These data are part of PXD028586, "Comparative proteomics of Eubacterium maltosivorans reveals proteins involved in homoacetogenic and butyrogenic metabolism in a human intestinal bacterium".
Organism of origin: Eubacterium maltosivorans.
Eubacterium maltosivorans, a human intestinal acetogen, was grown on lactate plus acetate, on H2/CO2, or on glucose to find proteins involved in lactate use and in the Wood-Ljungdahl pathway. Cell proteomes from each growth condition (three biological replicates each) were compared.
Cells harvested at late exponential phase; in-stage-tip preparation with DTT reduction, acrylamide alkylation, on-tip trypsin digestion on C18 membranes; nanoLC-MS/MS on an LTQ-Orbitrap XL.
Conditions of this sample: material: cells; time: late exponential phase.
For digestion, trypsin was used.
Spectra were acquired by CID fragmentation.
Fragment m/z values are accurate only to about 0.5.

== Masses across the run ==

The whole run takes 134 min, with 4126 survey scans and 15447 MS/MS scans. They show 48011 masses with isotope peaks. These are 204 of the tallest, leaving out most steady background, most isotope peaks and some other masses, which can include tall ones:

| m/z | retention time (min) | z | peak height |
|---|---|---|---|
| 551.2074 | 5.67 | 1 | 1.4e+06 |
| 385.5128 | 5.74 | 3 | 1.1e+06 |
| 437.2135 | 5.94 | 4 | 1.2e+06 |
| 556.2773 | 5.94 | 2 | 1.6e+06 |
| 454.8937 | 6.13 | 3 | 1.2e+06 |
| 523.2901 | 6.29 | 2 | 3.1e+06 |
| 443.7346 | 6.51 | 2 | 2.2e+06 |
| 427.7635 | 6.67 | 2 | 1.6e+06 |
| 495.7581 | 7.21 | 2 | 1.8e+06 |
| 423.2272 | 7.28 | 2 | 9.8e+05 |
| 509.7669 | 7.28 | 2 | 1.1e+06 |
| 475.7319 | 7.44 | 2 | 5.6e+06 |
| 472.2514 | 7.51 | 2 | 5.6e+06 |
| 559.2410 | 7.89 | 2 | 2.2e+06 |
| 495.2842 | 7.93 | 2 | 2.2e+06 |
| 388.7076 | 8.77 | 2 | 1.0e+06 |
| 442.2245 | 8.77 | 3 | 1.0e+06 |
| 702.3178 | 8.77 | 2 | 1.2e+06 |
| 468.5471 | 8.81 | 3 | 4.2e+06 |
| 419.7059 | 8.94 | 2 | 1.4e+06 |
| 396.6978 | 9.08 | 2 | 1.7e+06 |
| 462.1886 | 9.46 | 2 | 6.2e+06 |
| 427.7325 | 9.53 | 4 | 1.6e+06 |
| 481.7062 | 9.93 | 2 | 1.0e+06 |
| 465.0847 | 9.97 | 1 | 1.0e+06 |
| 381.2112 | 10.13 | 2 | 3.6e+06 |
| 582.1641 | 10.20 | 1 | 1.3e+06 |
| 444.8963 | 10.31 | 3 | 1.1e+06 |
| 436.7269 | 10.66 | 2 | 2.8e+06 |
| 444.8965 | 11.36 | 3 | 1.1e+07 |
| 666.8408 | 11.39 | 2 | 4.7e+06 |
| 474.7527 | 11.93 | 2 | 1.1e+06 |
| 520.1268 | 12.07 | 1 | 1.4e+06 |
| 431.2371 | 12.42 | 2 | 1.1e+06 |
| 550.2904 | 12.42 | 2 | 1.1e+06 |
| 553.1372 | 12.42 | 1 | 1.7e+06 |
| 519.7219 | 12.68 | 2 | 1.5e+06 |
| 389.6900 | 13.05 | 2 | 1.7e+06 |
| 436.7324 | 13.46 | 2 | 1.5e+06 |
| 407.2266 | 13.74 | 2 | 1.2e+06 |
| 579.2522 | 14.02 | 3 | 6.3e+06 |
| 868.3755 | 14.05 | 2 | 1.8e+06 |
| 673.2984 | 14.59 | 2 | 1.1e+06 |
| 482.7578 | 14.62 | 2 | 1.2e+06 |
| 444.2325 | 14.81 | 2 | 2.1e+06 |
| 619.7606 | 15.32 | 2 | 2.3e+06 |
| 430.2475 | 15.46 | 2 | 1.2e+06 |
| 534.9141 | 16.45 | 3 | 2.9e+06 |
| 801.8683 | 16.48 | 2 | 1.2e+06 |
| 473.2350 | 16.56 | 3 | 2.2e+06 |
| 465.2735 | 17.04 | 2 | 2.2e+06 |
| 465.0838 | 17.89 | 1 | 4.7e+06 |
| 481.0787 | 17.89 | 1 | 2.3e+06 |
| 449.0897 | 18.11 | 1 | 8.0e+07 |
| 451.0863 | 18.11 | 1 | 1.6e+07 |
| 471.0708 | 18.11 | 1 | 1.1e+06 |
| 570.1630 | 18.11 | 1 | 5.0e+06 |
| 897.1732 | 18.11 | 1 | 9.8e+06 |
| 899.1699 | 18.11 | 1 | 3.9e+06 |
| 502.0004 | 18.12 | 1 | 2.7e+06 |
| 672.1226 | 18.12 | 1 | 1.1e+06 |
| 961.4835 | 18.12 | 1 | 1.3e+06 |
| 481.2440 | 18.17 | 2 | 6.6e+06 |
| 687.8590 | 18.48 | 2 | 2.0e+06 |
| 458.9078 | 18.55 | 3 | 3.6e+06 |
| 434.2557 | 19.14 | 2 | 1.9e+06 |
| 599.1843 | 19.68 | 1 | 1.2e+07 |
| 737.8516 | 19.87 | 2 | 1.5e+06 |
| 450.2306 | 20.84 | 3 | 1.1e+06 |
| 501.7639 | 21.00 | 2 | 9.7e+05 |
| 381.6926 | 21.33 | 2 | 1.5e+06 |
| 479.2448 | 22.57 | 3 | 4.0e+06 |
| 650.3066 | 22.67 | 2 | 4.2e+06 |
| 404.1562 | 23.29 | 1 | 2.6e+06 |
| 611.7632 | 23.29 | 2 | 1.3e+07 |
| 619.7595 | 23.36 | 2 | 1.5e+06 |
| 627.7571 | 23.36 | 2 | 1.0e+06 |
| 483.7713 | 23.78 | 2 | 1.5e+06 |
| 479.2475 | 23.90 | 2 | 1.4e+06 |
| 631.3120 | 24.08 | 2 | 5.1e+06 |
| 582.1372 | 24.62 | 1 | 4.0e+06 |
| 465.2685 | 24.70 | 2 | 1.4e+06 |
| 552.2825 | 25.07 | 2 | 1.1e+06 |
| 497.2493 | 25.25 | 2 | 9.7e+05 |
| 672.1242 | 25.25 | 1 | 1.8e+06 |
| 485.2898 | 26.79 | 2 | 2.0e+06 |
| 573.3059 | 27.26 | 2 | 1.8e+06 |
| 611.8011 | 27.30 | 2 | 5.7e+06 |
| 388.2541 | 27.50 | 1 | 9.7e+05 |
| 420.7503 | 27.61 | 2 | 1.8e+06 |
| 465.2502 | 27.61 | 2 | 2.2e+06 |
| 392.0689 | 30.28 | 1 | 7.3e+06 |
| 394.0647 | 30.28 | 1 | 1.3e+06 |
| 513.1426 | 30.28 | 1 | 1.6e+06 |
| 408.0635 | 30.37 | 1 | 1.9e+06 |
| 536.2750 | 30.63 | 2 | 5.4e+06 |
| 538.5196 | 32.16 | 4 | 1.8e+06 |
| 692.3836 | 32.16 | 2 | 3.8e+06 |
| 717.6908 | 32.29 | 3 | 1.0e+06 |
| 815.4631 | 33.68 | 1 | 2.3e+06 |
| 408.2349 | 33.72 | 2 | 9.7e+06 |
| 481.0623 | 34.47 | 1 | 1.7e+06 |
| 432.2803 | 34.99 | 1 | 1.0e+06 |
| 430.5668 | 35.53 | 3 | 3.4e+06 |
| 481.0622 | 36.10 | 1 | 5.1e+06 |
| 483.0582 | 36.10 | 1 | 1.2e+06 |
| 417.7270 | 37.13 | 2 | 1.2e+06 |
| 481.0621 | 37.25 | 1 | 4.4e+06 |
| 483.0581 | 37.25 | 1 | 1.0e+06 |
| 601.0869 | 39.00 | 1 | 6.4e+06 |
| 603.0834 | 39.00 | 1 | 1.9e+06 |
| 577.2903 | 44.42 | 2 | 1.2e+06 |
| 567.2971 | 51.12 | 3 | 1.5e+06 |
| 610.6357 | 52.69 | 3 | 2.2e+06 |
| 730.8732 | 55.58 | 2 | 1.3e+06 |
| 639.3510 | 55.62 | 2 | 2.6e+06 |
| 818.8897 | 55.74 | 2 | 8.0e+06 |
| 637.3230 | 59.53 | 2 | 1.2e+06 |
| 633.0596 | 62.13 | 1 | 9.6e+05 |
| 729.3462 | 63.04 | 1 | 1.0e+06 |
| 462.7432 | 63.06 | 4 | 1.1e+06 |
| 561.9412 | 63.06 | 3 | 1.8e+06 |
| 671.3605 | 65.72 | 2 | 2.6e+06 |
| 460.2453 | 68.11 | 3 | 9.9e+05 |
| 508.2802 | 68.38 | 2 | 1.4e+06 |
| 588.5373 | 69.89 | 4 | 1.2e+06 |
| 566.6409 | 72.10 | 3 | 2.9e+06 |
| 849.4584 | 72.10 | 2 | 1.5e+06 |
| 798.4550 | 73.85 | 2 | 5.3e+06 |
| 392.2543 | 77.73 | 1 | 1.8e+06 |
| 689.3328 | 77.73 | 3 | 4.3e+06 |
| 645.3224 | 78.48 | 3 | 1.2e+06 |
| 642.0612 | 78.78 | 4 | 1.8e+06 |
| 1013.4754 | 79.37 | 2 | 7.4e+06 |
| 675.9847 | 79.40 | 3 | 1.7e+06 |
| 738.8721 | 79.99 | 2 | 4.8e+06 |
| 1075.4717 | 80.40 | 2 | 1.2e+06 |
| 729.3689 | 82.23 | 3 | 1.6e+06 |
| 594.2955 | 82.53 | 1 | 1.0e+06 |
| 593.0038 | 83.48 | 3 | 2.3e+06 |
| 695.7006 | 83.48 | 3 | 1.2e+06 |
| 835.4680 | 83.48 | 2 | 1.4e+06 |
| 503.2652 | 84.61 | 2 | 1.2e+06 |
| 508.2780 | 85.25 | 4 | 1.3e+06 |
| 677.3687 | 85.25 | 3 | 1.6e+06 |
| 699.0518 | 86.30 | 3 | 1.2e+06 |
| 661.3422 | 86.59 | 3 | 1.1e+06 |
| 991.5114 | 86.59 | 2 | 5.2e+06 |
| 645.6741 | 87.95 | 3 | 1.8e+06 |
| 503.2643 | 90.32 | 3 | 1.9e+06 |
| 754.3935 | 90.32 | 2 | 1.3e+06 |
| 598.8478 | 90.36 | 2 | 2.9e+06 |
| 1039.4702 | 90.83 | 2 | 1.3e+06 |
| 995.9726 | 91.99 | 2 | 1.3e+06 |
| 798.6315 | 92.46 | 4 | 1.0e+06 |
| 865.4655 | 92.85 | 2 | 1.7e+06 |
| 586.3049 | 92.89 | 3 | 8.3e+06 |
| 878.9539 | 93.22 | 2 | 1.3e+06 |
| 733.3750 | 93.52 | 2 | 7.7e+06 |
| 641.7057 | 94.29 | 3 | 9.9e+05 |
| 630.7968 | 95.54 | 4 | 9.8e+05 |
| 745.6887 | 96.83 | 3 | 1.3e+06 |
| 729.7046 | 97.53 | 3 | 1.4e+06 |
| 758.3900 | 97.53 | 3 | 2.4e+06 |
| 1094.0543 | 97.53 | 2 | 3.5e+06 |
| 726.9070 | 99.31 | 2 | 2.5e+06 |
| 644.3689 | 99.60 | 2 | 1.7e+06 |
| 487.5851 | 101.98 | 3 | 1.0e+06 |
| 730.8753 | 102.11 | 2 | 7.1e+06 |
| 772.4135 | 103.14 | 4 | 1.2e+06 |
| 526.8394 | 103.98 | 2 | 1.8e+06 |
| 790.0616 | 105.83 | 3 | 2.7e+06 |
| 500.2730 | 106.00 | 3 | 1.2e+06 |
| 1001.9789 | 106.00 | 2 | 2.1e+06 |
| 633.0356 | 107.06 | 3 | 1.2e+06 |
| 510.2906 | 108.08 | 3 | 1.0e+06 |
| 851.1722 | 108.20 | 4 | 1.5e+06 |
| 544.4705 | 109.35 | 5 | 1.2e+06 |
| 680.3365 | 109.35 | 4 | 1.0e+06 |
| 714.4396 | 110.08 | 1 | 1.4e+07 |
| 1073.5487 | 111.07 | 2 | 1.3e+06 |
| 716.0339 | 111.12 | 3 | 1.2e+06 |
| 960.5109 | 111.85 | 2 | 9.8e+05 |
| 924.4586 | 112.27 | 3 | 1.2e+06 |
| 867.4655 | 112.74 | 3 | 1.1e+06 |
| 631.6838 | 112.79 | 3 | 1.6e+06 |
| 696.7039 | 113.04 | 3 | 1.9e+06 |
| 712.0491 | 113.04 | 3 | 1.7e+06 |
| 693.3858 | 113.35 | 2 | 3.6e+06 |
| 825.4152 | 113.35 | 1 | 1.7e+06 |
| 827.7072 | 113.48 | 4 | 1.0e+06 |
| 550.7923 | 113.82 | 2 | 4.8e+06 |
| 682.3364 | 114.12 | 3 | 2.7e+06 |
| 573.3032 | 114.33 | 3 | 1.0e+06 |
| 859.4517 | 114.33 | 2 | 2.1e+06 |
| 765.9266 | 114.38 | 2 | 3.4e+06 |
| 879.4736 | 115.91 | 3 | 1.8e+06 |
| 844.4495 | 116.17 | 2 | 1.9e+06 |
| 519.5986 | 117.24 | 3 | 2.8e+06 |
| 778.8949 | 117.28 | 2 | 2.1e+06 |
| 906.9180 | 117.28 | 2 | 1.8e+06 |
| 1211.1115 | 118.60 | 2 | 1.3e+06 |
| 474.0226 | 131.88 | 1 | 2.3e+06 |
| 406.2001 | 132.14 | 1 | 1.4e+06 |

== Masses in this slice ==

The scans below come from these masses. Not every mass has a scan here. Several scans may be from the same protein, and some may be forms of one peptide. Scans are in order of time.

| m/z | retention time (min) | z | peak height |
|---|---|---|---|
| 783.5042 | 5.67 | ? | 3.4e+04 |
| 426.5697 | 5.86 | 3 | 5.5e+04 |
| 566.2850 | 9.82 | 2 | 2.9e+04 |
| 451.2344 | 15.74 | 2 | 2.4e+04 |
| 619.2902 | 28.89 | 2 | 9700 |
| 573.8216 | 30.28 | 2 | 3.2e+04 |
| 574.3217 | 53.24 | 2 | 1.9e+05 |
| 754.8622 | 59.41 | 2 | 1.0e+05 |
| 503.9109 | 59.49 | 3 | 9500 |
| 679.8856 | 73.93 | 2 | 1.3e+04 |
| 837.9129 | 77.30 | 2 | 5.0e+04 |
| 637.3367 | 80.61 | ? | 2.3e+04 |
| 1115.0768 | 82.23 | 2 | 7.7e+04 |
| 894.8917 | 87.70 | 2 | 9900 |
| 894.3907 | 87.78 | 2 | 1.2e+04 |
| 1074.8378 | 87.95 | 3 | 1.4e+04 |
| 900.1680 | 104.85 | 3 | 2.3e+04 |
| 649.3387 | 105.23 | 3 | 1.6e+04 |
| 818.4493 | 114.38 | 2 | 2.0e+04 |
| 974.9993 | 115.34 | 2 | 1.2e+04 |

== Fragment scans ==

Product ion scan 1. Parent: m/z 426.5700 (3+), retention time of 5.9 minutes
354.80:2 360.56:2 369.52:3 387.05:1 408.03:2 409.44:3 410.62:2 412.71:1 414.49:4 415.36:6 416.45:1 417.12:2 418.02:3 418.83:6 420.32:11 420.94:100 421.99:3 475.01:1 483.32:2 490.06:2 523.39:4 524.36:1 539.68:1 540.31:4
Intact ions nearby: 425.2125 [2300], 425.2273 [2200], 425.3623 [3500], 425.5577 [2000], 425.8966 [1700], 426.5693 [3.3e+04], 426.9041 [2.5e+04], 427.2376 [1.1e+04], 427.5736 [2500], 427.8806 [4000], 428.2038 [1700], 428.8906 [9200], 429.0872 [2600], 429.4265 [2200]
Peptide matches:
1. QALEKGKNYAR | 0.99
Peak labels: y4 = 523.39; y7 2+ = 418.83; y8 2+ = 483.32; p-H2O 3+ = 420.94; y4 isotope = 524.36

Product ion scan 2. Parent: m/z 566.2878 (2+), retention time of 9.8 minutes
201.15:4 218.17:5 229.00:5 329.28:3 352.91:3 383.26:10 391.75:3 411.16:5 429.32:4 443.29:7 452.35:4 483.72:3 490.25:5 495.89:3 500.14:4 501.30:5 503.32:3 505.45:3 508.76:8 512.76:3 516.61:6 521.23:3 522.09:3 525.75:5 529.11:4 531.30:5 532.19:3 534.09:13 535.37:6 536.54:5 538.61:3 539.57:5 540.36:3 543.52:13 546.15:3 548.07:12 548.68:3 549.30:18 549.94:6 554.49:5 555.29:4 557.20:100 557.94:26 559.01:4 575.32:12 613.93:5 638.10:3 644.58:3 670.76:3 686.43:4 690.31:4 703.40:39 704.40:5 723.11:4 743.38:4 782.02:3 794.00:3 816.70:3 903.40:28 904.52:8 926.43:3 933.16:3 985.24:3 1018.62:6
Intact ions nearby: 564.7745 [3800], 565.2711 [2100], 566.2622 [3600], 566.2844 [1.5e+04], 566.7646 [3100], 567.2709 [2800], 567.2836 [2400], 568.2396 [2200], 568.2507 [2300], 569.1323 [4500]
Peptide matches:
1. IDSIQNNEAK | 0.99
Peak labels: y2 = 218.17; y5 = 575.32; y6 = 703.40; y8 = 903.40; y9 = 1018.62; b2 = 229.00; b4 = 429.32; y3-H2O = 329.28; y6-NH3 = 686.43; b4-H2O = 411.16; y6 isotope = 704.40; y8 isotope = 904.52

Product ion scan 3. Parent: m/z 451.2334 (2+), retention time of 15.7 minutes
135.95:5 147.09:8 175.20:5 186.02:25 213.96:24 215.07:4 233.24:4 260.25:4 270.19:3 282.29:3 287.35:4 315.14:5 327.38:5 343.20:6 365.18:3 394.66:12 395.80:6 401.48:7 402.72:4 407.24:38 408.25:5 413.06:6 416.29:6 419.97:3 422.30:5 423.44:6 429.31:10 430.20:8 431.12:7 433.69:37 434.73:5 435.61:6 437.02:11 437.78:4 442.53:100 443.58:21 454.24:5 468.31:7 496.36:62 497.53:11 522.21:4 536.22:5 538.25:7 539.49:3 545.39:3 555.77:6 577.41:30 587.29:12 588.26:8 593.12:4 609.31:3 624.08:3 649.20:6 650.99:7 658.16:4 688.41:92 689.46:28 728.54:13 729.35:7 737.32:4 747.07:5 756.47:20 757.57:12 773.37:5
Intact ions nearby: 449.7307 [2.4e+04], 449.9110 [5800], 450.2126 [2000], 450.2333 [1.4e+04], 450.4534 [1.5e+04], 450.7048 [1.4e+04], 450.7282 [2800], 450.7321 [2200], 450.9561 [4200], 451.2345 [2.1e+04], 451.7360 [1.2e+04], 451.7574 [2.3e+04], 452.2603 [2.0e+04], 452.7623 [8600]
Peptide matches:
1. NVTPDDIK | 0.90
Peak labels: y1 = 147.09; y2 = 260.25; y5 = 587.29; y6 = 688.41; y7 2+ = 394.66; b2 = 213.96; b3 = 315.14; b7-H2O = 737.32; a2 = 186.02; p-H2O 2+ = 442.53; y6 isotope = 689.46

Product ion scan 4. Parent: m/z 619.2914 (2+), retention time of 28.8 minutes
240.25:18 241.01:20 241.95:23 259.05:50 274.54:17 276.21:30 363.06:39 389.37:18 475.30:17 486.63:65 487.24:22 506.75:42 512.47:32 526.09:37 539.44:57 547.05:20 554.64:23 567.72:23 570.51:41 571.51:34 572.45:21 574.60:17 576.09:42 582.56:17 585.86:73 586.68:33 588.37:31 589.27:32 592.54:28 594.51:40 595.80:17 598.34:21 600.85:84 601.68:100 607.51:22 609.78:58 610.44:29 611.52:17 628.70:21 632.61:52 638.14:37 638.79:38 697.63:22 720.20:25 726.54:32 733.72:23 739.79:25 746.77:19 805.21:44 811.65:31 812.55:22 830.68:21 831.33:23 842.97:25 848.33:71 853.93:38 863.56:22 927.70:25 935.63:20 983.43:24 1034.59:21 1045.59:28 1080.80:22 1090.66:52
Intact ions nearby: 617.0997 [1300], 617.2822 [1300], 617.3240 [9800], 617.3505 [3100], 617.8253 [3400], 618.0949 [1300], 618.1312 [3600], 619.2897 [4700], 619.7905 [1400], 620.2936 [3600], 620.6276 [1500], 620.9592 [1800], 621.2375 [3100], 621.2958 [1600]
Peptide matches:
1. EM[Oxidation]IDTNEITR | 0.99
Peak labels: y2 = 276.21; y3 = 389.37; y5 = 632.61; y7 = 848.33; b6 = 720.20; b2-H2O = 259.05; b4-H2O = 487.24; b9-H2O = 1045.59; b7-H2O or y7-NH3 = 831.33; p-H2O 2+ = 610.44

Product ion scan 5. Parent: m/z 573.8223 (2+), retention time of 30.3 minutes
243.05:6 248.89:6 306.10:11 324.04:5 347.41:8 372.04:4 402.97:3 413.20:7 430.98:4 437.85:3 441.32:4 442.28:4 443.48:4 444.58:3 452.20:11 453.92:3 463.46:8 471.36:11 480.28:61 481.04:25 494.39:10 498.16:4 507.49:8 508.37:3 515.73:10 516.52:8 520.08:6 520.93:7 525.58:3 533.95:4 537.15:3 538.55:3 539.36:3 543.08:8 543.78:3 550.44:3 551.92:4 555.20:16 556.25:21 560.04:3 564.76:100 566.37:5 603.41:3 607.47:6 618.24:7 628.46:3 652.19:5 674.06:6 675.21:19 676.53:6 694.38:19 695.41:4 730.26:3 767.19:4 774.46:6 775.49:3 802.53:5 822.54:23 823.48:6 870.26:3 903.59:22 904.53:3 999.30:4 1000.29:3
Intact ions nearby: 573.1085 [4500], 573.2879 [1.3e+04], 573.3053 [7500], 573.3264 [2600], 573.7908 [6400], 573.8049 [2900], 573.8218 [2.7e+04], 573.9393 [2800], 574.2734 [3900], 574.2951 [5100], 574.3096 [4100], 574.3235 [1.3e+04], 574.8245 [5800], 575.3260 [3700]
Peptide matches:
1. TATAQAETIIK | 0.45
Peak labels: y5 = 603.41; y7 = 802.53; b8 = 774.46; p-H2O 2+ = 564.76; b8 isotope = 775.49

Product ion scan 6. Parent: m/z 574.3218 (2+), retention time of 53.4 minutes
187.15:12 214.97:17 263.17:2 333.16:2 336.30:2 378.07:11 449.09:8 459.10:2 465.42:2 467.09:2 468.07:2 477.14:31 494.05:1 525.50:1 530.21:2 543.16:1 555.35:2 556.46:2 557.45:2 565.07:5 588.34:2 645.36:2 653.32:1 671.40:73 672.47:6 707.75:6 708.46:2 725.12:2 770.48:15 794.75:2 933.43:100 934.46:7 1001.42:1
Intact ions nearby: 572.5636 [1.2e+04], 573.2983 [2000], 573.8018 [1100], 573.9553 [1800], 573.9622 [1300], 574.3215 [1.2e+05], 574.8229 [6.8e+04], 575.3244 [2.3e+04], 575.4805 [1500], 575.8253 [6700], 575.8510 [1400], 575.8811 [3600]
Peptide matches:
1. TIYVPAGDIAK | 0.99
Peak labels: y7 = 671.40; y8 = 770.48; y9 = 933.43; b2 = 214.97; b3 = 378.07; b4 = 477.14; b4-H2O = 459.10; a2 = 187.15; a4 = 449.09; p-H2O 2+ = 565.07; y7 isotope = 672.47; y9 isotope = 934.46

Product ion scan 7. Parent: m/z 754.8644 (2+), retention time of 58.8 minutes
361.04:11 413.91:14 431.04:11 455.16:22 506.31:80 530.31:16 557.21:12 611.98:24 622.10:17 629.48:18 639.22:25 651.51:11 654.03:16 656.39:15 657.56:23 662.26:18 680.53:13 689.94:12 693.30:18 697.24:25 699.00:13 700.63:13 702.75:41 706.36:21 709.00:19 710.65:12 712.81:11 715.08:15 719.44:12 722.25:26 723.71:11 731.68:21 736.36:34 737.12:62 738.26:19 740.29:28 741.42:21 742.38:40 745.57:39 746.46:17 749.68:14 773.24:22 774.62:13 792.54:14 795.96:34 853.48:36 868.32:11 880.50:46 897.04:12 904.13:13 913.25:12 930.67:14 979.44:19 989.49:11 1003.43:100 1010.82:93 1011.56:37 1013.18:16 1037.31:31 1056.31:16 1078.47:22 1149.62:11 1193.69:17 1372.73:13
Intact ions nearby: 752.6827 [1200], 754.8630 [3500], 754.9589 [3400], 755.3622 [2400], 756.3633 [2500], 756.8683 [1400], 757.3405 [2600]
Peptide matches:
1. NASSAVVMNEPSFR | 0.99
Peak labels: y4 = 506.31; y7 = 880.50; y8 = 979.44; y9 = 1078.47; y10 = 1149.62; b5 = 431.04; b6 = 530.31; b7 = 629.48; b10 = 1003.43; b8-H2O = 742.38; p-H2O 2+ = 745.57

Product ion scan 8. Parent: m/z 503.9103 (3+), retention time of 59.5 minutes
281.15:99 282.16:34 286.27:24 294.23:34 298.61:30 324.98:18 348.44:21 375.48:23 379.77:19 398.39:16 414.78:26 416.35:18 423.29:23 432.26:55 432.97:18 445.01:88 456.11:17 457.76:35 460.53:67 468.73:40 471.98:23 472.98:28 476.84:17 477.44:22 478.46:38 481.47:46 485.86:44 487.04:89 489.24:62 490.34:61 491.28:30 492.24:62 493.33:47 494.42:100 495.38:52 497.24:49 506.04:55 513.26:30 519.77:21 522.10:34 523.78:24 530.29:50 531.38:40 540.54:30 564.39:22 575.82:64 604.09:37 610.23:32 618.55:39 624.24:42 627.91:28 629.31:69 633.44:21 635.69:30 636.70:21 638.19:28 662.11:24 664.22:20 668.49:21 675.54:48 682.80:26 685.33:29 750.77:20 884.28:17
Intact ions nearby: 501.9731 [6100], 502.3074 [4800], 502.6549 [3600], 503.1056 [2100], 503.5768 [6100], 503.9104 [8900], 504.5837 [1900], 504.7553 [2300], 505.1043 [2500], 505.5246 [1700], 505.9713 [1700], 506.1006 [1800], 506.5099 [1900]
Peptide matches:
1. NASSAVVMNEPSFR as its M+1 isotope | 0.80
2. NASSAVVMN[Deamidated]EPSFR | 0.15
The extra dalton could be deamidation or an isotope peak.
Peak labels (top candidate): y4 = 506.04; b6 = 530.29; b7 = 629.31

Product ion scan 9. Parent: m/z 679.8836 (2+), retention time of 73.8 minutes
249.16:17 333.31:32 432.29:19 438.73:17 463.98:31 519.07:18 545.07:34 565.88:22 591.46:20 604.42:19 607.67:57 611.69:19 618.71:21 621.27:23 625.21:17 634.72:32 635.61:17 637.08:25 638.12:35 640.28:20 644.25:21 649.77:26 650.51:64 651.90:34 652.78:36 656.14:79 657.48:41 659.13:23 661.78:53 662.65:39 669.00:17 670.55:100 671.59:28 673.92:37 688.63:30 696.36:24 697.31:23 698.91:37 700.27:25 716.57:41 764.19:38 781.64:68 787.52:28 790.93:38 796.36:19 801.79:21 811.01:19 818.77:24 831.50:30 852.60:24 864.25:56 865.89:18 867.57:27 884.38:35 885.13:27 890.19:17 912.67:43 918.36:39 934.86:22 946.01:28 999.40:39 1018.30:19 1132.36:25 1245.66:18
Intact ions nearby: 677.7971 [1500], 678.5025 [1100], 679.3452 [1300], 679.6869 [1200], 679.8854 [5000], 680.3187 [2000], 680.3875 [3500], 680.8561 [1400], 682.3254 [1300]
Peptide matches:
1. IITLSDGNIVGTR | 0.99
Peak labels: y3 = 333.31; y4 = 432.29; y7 = 716.57; y8 = 831.50; y9 = 918.36; y11 = 1132.36; y12 = 1245.66; b7 = 700.27; b8-H2O = 796.36; p-H2O 2+ = 670.55

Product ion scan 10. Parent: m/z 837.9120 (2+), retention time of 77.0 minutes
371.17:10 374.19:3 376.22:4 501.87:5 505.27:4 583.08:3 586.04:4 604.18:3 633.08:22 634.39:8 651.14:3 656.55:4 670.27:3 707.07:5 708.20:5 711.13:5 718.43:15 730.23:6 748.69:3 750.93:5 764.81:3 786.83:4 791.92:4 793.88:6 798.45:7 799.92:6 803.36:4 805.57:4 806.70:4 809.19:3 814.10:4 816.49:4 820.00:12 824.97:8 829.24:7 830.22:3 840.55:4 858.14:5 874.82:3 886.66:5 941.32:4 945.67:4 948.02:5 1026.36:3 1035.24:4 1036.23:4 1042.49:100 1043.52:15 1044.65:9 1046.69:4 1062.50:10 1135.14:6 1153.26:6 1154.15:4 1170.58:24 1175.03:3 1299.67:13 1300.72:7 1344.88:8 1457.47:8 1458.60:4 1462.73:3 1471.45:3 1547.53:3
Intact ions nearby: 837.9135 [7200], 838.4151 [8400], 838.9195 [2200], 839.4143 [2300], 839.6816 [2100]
Peptide matches:
1. MMLEQPNISNADLAK | 0.99
Peak labels: y7 = 718.43; y10 = 1042.49; y11 = 1170.58; y12 = 1299.67; b3 = 376.22; b4 = 505.27; b5 = 633.08; b6 = 730.23; b13 = 1457.47; b9-H2O = 1026.36; y10 isotope = 1043.52; y12 isotope = 1300.72; b13 isotope = 1458.60

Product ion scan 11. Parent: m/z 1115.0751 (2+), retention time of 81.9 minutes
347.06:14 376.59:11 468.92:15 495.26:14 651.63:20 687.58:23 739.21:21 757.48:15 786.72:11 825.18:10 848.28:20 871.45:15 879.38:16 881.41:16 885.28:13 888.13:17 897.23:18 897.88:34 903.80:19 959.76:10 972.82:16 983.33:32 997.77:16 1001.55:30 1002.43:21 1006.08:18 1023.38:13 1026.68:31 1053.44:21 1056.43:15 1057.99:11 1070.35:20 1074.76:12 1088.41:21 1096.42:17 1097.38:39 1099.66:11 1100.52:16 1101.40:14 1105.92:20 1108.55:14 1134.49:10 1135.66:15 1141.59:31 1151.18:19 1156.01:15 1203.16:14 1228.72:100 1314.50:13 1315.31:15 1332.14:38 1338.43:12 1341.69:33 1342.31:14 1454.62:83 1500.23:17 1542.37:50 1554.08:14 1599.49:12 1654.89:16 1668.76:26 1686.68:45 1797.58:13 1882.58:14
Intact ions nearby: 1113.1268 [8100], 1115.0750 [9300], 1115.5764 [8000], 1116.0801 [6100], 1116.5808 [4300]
Peptide matches:
1. GGTANC[Propionamide]TVIISDEPIGSPVVTK | 0.99
Peak labels: y3 = 347.06; y7 = 687.58; y10 = 1026.68; y11 = 1141.59; y12 = 1228.72; y13 = 1341.69; y14 = 1454.62; y15 = 1554.08; y16 = 1654.89; y20 2+ = 1057.99; b10 = 1001.55; b11 = 1088.41; b17 = 1686.68; b8-H2O = 757.48; b9-NH3 = 871.45; b10-H2O = 983.33; b11-H2O = 1070.35; b13-H2O = 1314.50; b17-H2O = 1668.76; p-H2O 2+ = 1105.92; b10 isotope = 1002.43

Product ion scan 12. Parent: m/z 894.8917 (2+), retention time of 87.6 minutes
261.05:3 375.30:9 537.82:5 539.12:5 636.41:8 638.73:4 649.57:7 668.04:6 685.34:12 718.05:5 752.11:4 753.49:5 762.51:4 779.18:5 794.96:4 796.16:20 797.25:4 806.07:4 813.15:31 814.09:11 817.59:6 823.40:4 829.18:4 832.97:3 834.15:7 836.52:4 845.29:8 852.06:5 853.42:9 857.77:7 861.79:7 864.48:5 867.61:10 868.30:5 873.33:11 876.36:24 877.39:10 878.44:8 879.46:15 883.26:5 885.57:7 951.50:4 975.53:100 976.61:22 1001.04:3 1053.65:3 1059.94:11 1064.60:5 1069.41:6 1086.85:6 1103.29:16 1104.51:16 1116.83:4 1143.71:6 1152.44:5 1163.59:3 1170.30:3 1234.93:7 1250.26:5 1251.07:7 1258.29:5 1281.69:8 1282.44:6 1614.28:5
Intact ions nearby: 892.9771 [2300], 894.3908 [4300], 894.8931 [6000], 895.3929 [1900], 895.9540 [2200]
Peptide matches:
1. MENYFQPEIEC[Propionamide]ASR as its M+1 isotope | 0.98
Peak labels: y5 = 636.41; y8 = 975.53; y9 = 1103.29; y13 2+ = 829.18; b2 = 261.05; b3 = 375.30; b5 = 685.34; b6 = 813.15; b9 = 1152.44; b10 = 1281.69; b6-NH3 = 796.16; p-H2O 2+ = 885.57; b6-NH3 isotope = 797.25; b6 isotope = 814.09; y8 isotope = 976.61

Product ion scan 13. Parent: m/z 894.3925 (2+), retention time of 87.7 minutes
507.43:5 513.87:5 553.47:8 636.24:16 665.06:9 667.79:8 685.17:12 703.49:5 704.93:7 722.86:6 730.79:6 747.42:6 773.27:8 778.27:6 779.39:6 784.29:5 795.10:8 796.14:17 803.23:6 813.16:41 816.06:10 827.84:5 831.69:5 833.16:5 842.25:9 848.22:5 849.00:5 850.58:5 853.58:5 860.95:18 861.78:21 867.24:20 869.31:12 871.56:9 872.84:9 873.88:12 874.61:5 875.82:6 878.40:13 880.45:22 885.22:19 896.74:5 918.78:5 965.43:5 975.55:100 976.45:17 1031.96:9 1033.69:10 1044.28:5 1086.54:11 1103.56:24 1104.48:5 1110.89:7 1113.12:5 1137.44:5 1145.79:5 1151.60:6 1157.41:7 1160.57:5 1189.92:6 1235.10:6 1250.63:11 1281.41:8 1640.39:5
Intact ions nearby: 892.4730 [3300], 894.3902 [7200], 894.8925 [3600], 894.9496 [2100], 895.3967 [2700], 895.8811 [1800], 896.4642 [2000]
Peptide matches:
1. MENYFQPEIEC[Propionamide]ASR | 0.90
Peak labels: y5 = 636.24; y7 = 878.40; y8 = 975.55; y9 = 1103.56; y10 = 1250.63; b5 = 685.17; b6 = 813.16; b10 = 1281.41; y9-NH3 = 1086.54; b6-NH3 = 796.14; p-H2O 2+ = 885.22; y8 isotope = 976.45; y9 isotope = 1104.48

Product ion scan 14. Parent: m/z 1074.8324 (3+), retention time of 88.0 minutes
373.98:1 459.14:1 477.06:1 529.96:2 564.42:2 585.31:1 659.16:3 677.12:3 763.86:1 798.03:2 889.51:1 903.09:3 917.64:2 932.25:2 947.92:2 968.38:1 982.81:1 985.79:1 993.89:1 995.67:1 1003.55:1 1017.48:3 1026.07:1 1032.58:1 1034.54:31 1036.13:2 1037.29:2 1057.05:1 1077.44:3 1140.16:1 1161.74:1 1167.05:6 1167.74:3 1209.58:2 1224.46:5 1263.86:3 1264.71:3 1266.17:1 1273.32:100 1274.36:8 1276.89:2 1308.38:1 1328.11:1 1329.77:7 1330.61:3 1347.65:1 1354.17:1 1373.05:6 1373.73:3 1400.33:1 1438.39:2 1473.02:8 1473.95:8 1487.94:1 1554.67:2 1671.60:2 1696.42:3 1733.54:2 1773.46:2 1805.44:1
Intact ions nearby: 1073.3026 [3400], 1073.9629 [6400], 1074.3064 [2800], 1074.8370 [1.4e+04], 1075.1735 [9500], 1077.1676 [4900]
Peptide matches:
1. YIAESIPDSSLQIYDGETHESYVEHNPK as its M+1 isotope | 0.85
Peak labels: y15 2+ = 903.09; y20 2+ = 1167.05; y21 2+ = 1224.46; y22 2+ = 1273.32; y23 2+ = 1329.77; y24 2+ = 1373.05; y26 2+ = 1473.02

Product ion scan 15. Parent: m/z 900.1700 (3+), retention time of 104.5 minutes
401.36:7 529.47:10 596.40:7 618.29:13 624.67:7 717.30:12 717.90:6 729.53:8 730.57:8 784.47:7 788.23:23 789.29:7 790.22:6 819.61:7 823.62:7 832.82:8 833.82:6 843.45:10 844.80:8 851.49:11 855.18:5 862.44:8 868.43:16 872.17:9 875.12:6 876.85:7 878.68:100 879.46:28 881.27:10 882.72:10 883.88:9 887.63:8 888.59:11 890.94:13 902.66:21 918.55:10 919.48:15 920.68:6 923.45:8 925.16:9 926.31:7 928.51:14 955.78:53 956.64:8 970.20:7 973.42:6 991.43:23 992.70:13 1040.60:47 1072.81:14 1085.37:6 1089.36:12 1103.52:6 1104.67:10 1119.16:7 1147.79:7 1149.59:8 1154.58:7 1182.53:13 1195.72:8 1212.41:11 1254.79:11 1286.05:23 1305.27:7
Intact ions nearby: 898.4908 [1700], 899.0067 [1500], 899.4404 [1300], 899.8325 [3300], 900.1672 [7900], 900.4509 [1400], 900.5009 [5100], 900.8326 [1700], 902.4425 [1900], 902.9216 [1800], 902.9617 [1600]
Peptide matches:
1. KFENVVAPGGAM[Oxidation]IINANLISLKPER as its M+1 isotope | 0.80
Peak labels: y3 = 401.36; y4 = 529.47; y6 = 729.53; y11 = 1254.79; y16 2+ = 878.68; y19 2+ = 991.43; y20 2+ = 1040.60; b5 = 618.29; b6 = 717.30; b7 = 788.23; b17 2+ = 872.17; b18 2+ = 928.51; b21 2+ = 1085.37; b8-NH3 = 868.43; b18-H2O 2+ = 919.48; y18 2+ or y8 = 955.78; b7 isotope = 789.29

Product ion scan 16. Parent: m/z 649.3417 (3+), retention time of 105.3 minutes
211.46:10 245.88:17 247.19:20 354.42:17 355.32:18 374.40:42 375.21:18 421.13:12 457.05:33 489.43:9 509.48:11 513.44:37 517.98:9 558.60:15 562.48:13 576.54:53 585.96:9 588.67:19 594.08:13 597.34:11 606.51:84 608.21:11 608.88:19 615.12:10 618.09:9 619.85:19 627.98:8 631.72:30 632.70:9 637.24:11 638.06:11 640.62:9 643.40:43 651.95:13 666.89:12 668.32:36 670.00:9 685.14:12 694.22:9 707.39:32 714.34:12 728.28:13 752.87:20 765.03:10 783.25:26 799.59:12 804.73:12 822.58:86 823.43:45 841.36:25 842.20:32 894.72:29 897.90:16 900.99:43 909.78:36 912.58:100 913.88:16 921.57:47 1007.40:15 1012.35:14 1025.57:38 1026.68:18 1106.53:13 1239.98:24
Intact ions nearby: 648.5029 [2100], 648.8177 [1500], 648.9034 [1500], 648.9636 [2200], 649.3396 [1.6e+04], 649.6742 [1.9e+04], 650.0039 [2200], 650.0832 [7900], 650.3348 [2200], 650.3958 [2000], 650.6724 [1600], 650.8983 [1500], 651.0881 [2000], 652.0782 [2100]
Peptide matches:
1. ERAEELLALVDMSDRAK | 0.99
Peak labels: y3 = 374.40; y4 = 489.43; y5 = 576.54; y6 = 707.39; y6 2+ = 354.42; y7 = 822.58; y8 = 921.57; y9 2+ = 517.98; y16 3+ = 606.51; b6 = 728.28; b7 = 841.36; b8 = 912.58; b8 2+ = 457.05; b9 = 1025.57; b9 2+ = 513.44; b5-H2O = 597.34; p-H2O 3+ = 643.40; y7 isotope = 823.43; b9 isotope = 1026.68

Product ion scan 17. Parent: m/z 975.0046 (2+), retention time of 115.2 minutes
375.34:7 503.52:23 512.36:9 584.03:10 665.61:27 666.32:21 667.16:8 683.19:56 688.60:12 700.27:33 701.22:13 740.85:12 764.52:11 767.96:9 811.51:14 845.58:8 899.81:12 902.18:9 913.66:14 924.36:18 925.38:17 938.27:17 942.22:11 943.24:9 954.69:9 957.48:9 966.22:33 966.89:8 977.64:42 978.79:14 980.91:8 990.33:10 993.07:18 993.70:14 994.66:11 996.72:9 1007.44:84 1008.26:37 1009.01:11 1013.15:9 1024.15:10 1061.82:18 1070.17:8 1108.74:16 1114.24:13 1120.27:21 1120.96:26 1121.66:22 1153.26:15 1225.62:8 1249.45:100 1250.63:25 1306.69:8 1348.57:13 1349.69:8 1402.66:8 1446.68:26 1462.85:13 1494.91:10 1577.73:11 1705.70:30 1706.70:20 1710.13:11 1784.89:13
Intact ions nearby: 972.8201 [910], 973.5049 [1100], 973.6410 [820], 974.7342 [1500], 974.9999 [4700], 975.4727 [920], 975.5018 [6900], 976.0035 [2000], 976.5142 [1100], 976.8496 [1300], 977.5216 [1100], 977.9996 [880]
Peptide matches:
1. STALNNVELPMLYAGMPK | 0.99
Peak labels: y3 = 375.34; y6 = 666.32; y9 = 1007.44; y11 = 1249.45; y12 = 1348.57; y13 = 1462.85; y15 2+ = 845.58; b7 = 700.27; b13 = 1446.68; b16 = 1705.70; y9-NH3 = 990.33; b6-NH3 = 584.03; b7-NH3 = 683.19; b8-H2O = 811.51; b9-H2O = 924.36; b17-H2O = 1784.89; p-H2O 2+ = 966.22; y6 isotope = 667.16; b7 isotope = 701.22; y9 isotope = 1008.26; y11 isotope = 1250.63; y12 isotope = 1349.69; b16 isotope = 1706.70

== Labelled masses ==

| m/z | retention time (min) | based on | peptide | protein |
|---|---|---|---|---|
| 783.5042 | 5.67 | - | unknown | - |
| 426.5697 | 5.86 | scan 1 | QALEKGKNYAR | 2-oxoacid:ferredoxin oxidoreductase subunit gamma (A0A4P9CCN2) |
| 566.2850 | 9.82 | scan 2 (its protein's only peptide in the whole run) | IDSIQNNEAK | sn-glycerol-1-phosphate dehydrogenase (A0A4P9C3M4) (rests on one peptide) |
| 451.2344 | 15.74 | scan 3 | NVTPDDIK | Phenylacetate-coenzyme A ligase (A0A4P9CBC2) |
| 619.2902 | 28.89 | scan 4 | EM[Oxidation]IDTNEITR | ATPase (A0A4P9C6J4) |
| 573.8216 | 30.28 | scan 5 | TATAQAETIIK (only a guess) | ATPase (A0A4P9C6J4), if the peptide is right |
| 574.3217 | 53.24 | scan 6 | TIYVPAGDIAK | 2-oxoacid:ferredoxin oxidoreductase subunit gamma (A0A4P9CCN2) |
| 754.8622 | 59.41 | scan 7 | NASSAVVMNEPSFR | 2-oxoacid:ferredoxin oxidoreductase subunit gamma (A0A4P9CCN2) |
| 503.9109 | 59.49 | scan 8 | NASSAVVMNEPSFR as its M+1 isotope (uncertain) | 2-oxoacid:ferredoxin oxidoreductase subunit gamma (A0A4P9CCN2) |
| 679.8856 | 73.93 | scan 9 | IITLSDGNIVGTR | ABC transporter ATP-binding protein (A0A4P9C3X6) |
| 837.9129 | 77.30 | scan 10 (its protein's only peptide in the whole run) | MMLEQPNISNADLAK | Alpha/beta hydrolase (A0A4P9CA93) (rests on one peptide) |
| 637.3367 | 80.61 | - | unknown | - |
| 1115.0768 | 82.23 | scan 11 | GGTANC[Propionamide]TVIISDEPIGSPVVTK | 2-oxoacid:ferredoxin oxidoreductase subunit gamma (A0A4P9CCN2) |
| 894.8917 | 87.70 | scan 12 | MENYFQPEIEC[Propionamide]ASR as its M+1 isotope | Phenylacetate-coenzyme A ligase (A0A4P9CBC2) |
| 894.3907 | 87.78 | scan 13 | MENYFQPEIEC[Propionamide]ASR | Phenylacetate-coenzyme A ligase (A0A4P9CBC2) |
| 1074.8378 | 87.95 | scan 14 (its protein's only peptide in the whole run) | YIAESIPDSSLQIYDGETHESYVEHNPK as its M+1 isotope | Alpha/beta hydrolase (A0A4P9CA93) (rests on one peptide) |
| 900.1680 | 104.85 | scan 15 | KFENVVAPGGAM[Oxidation]IINANLISLKPER as its M+1 isotope (uncertain) | 2-oxoacid:ferredoxin oxidoreductase subunit gamma (A0A4P9CCN2), if the peptide is right |
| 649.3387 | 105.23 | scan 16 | ERAEELLALVDMSDRAK | ABC transporter ATP-binding protein (A0A4P9C3X6) |
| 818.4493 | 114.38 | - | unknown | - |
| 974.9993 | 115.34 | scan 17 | STALNNVELPMLYAGMPK | ABC transporter ATP-binding protein (A0A4P9C3X6) |

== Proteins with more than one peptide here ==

- Scans 1, 6, 7, 8 and 11: 4 peptides of 2-oxoacid:ferredoxin oxidoreductase subunit gamma (CPZ25_019430, A0A4P9CCN2). These scans cover residues 46-81, 111-121 and 170-180 of its 183 residues. Scan 15 may belong here too.
- Scans 3, 12 and 13: 2 peptides of Phenylacetate-coenzyme A ligase (CPZ25_016755, A0A4P9CBC2). These scans cover residues 1-14 and 47-54 of its 433 residues.
- Scans 9, 16 and 17: 3 peptides of ABC transporter ATP-binding protein (CPZ25_001395, A0A4P9C3X6). These scans cover residues 103-120, 125-141 and 216-228 of its 242 residues.
- Scans 10 and 14: 2 peptides of Alpha/beta hydrolase (CPZ25_014425, A0A4P9CA93). These scans cover residues 145-159 and 181-208 of its 221 residues.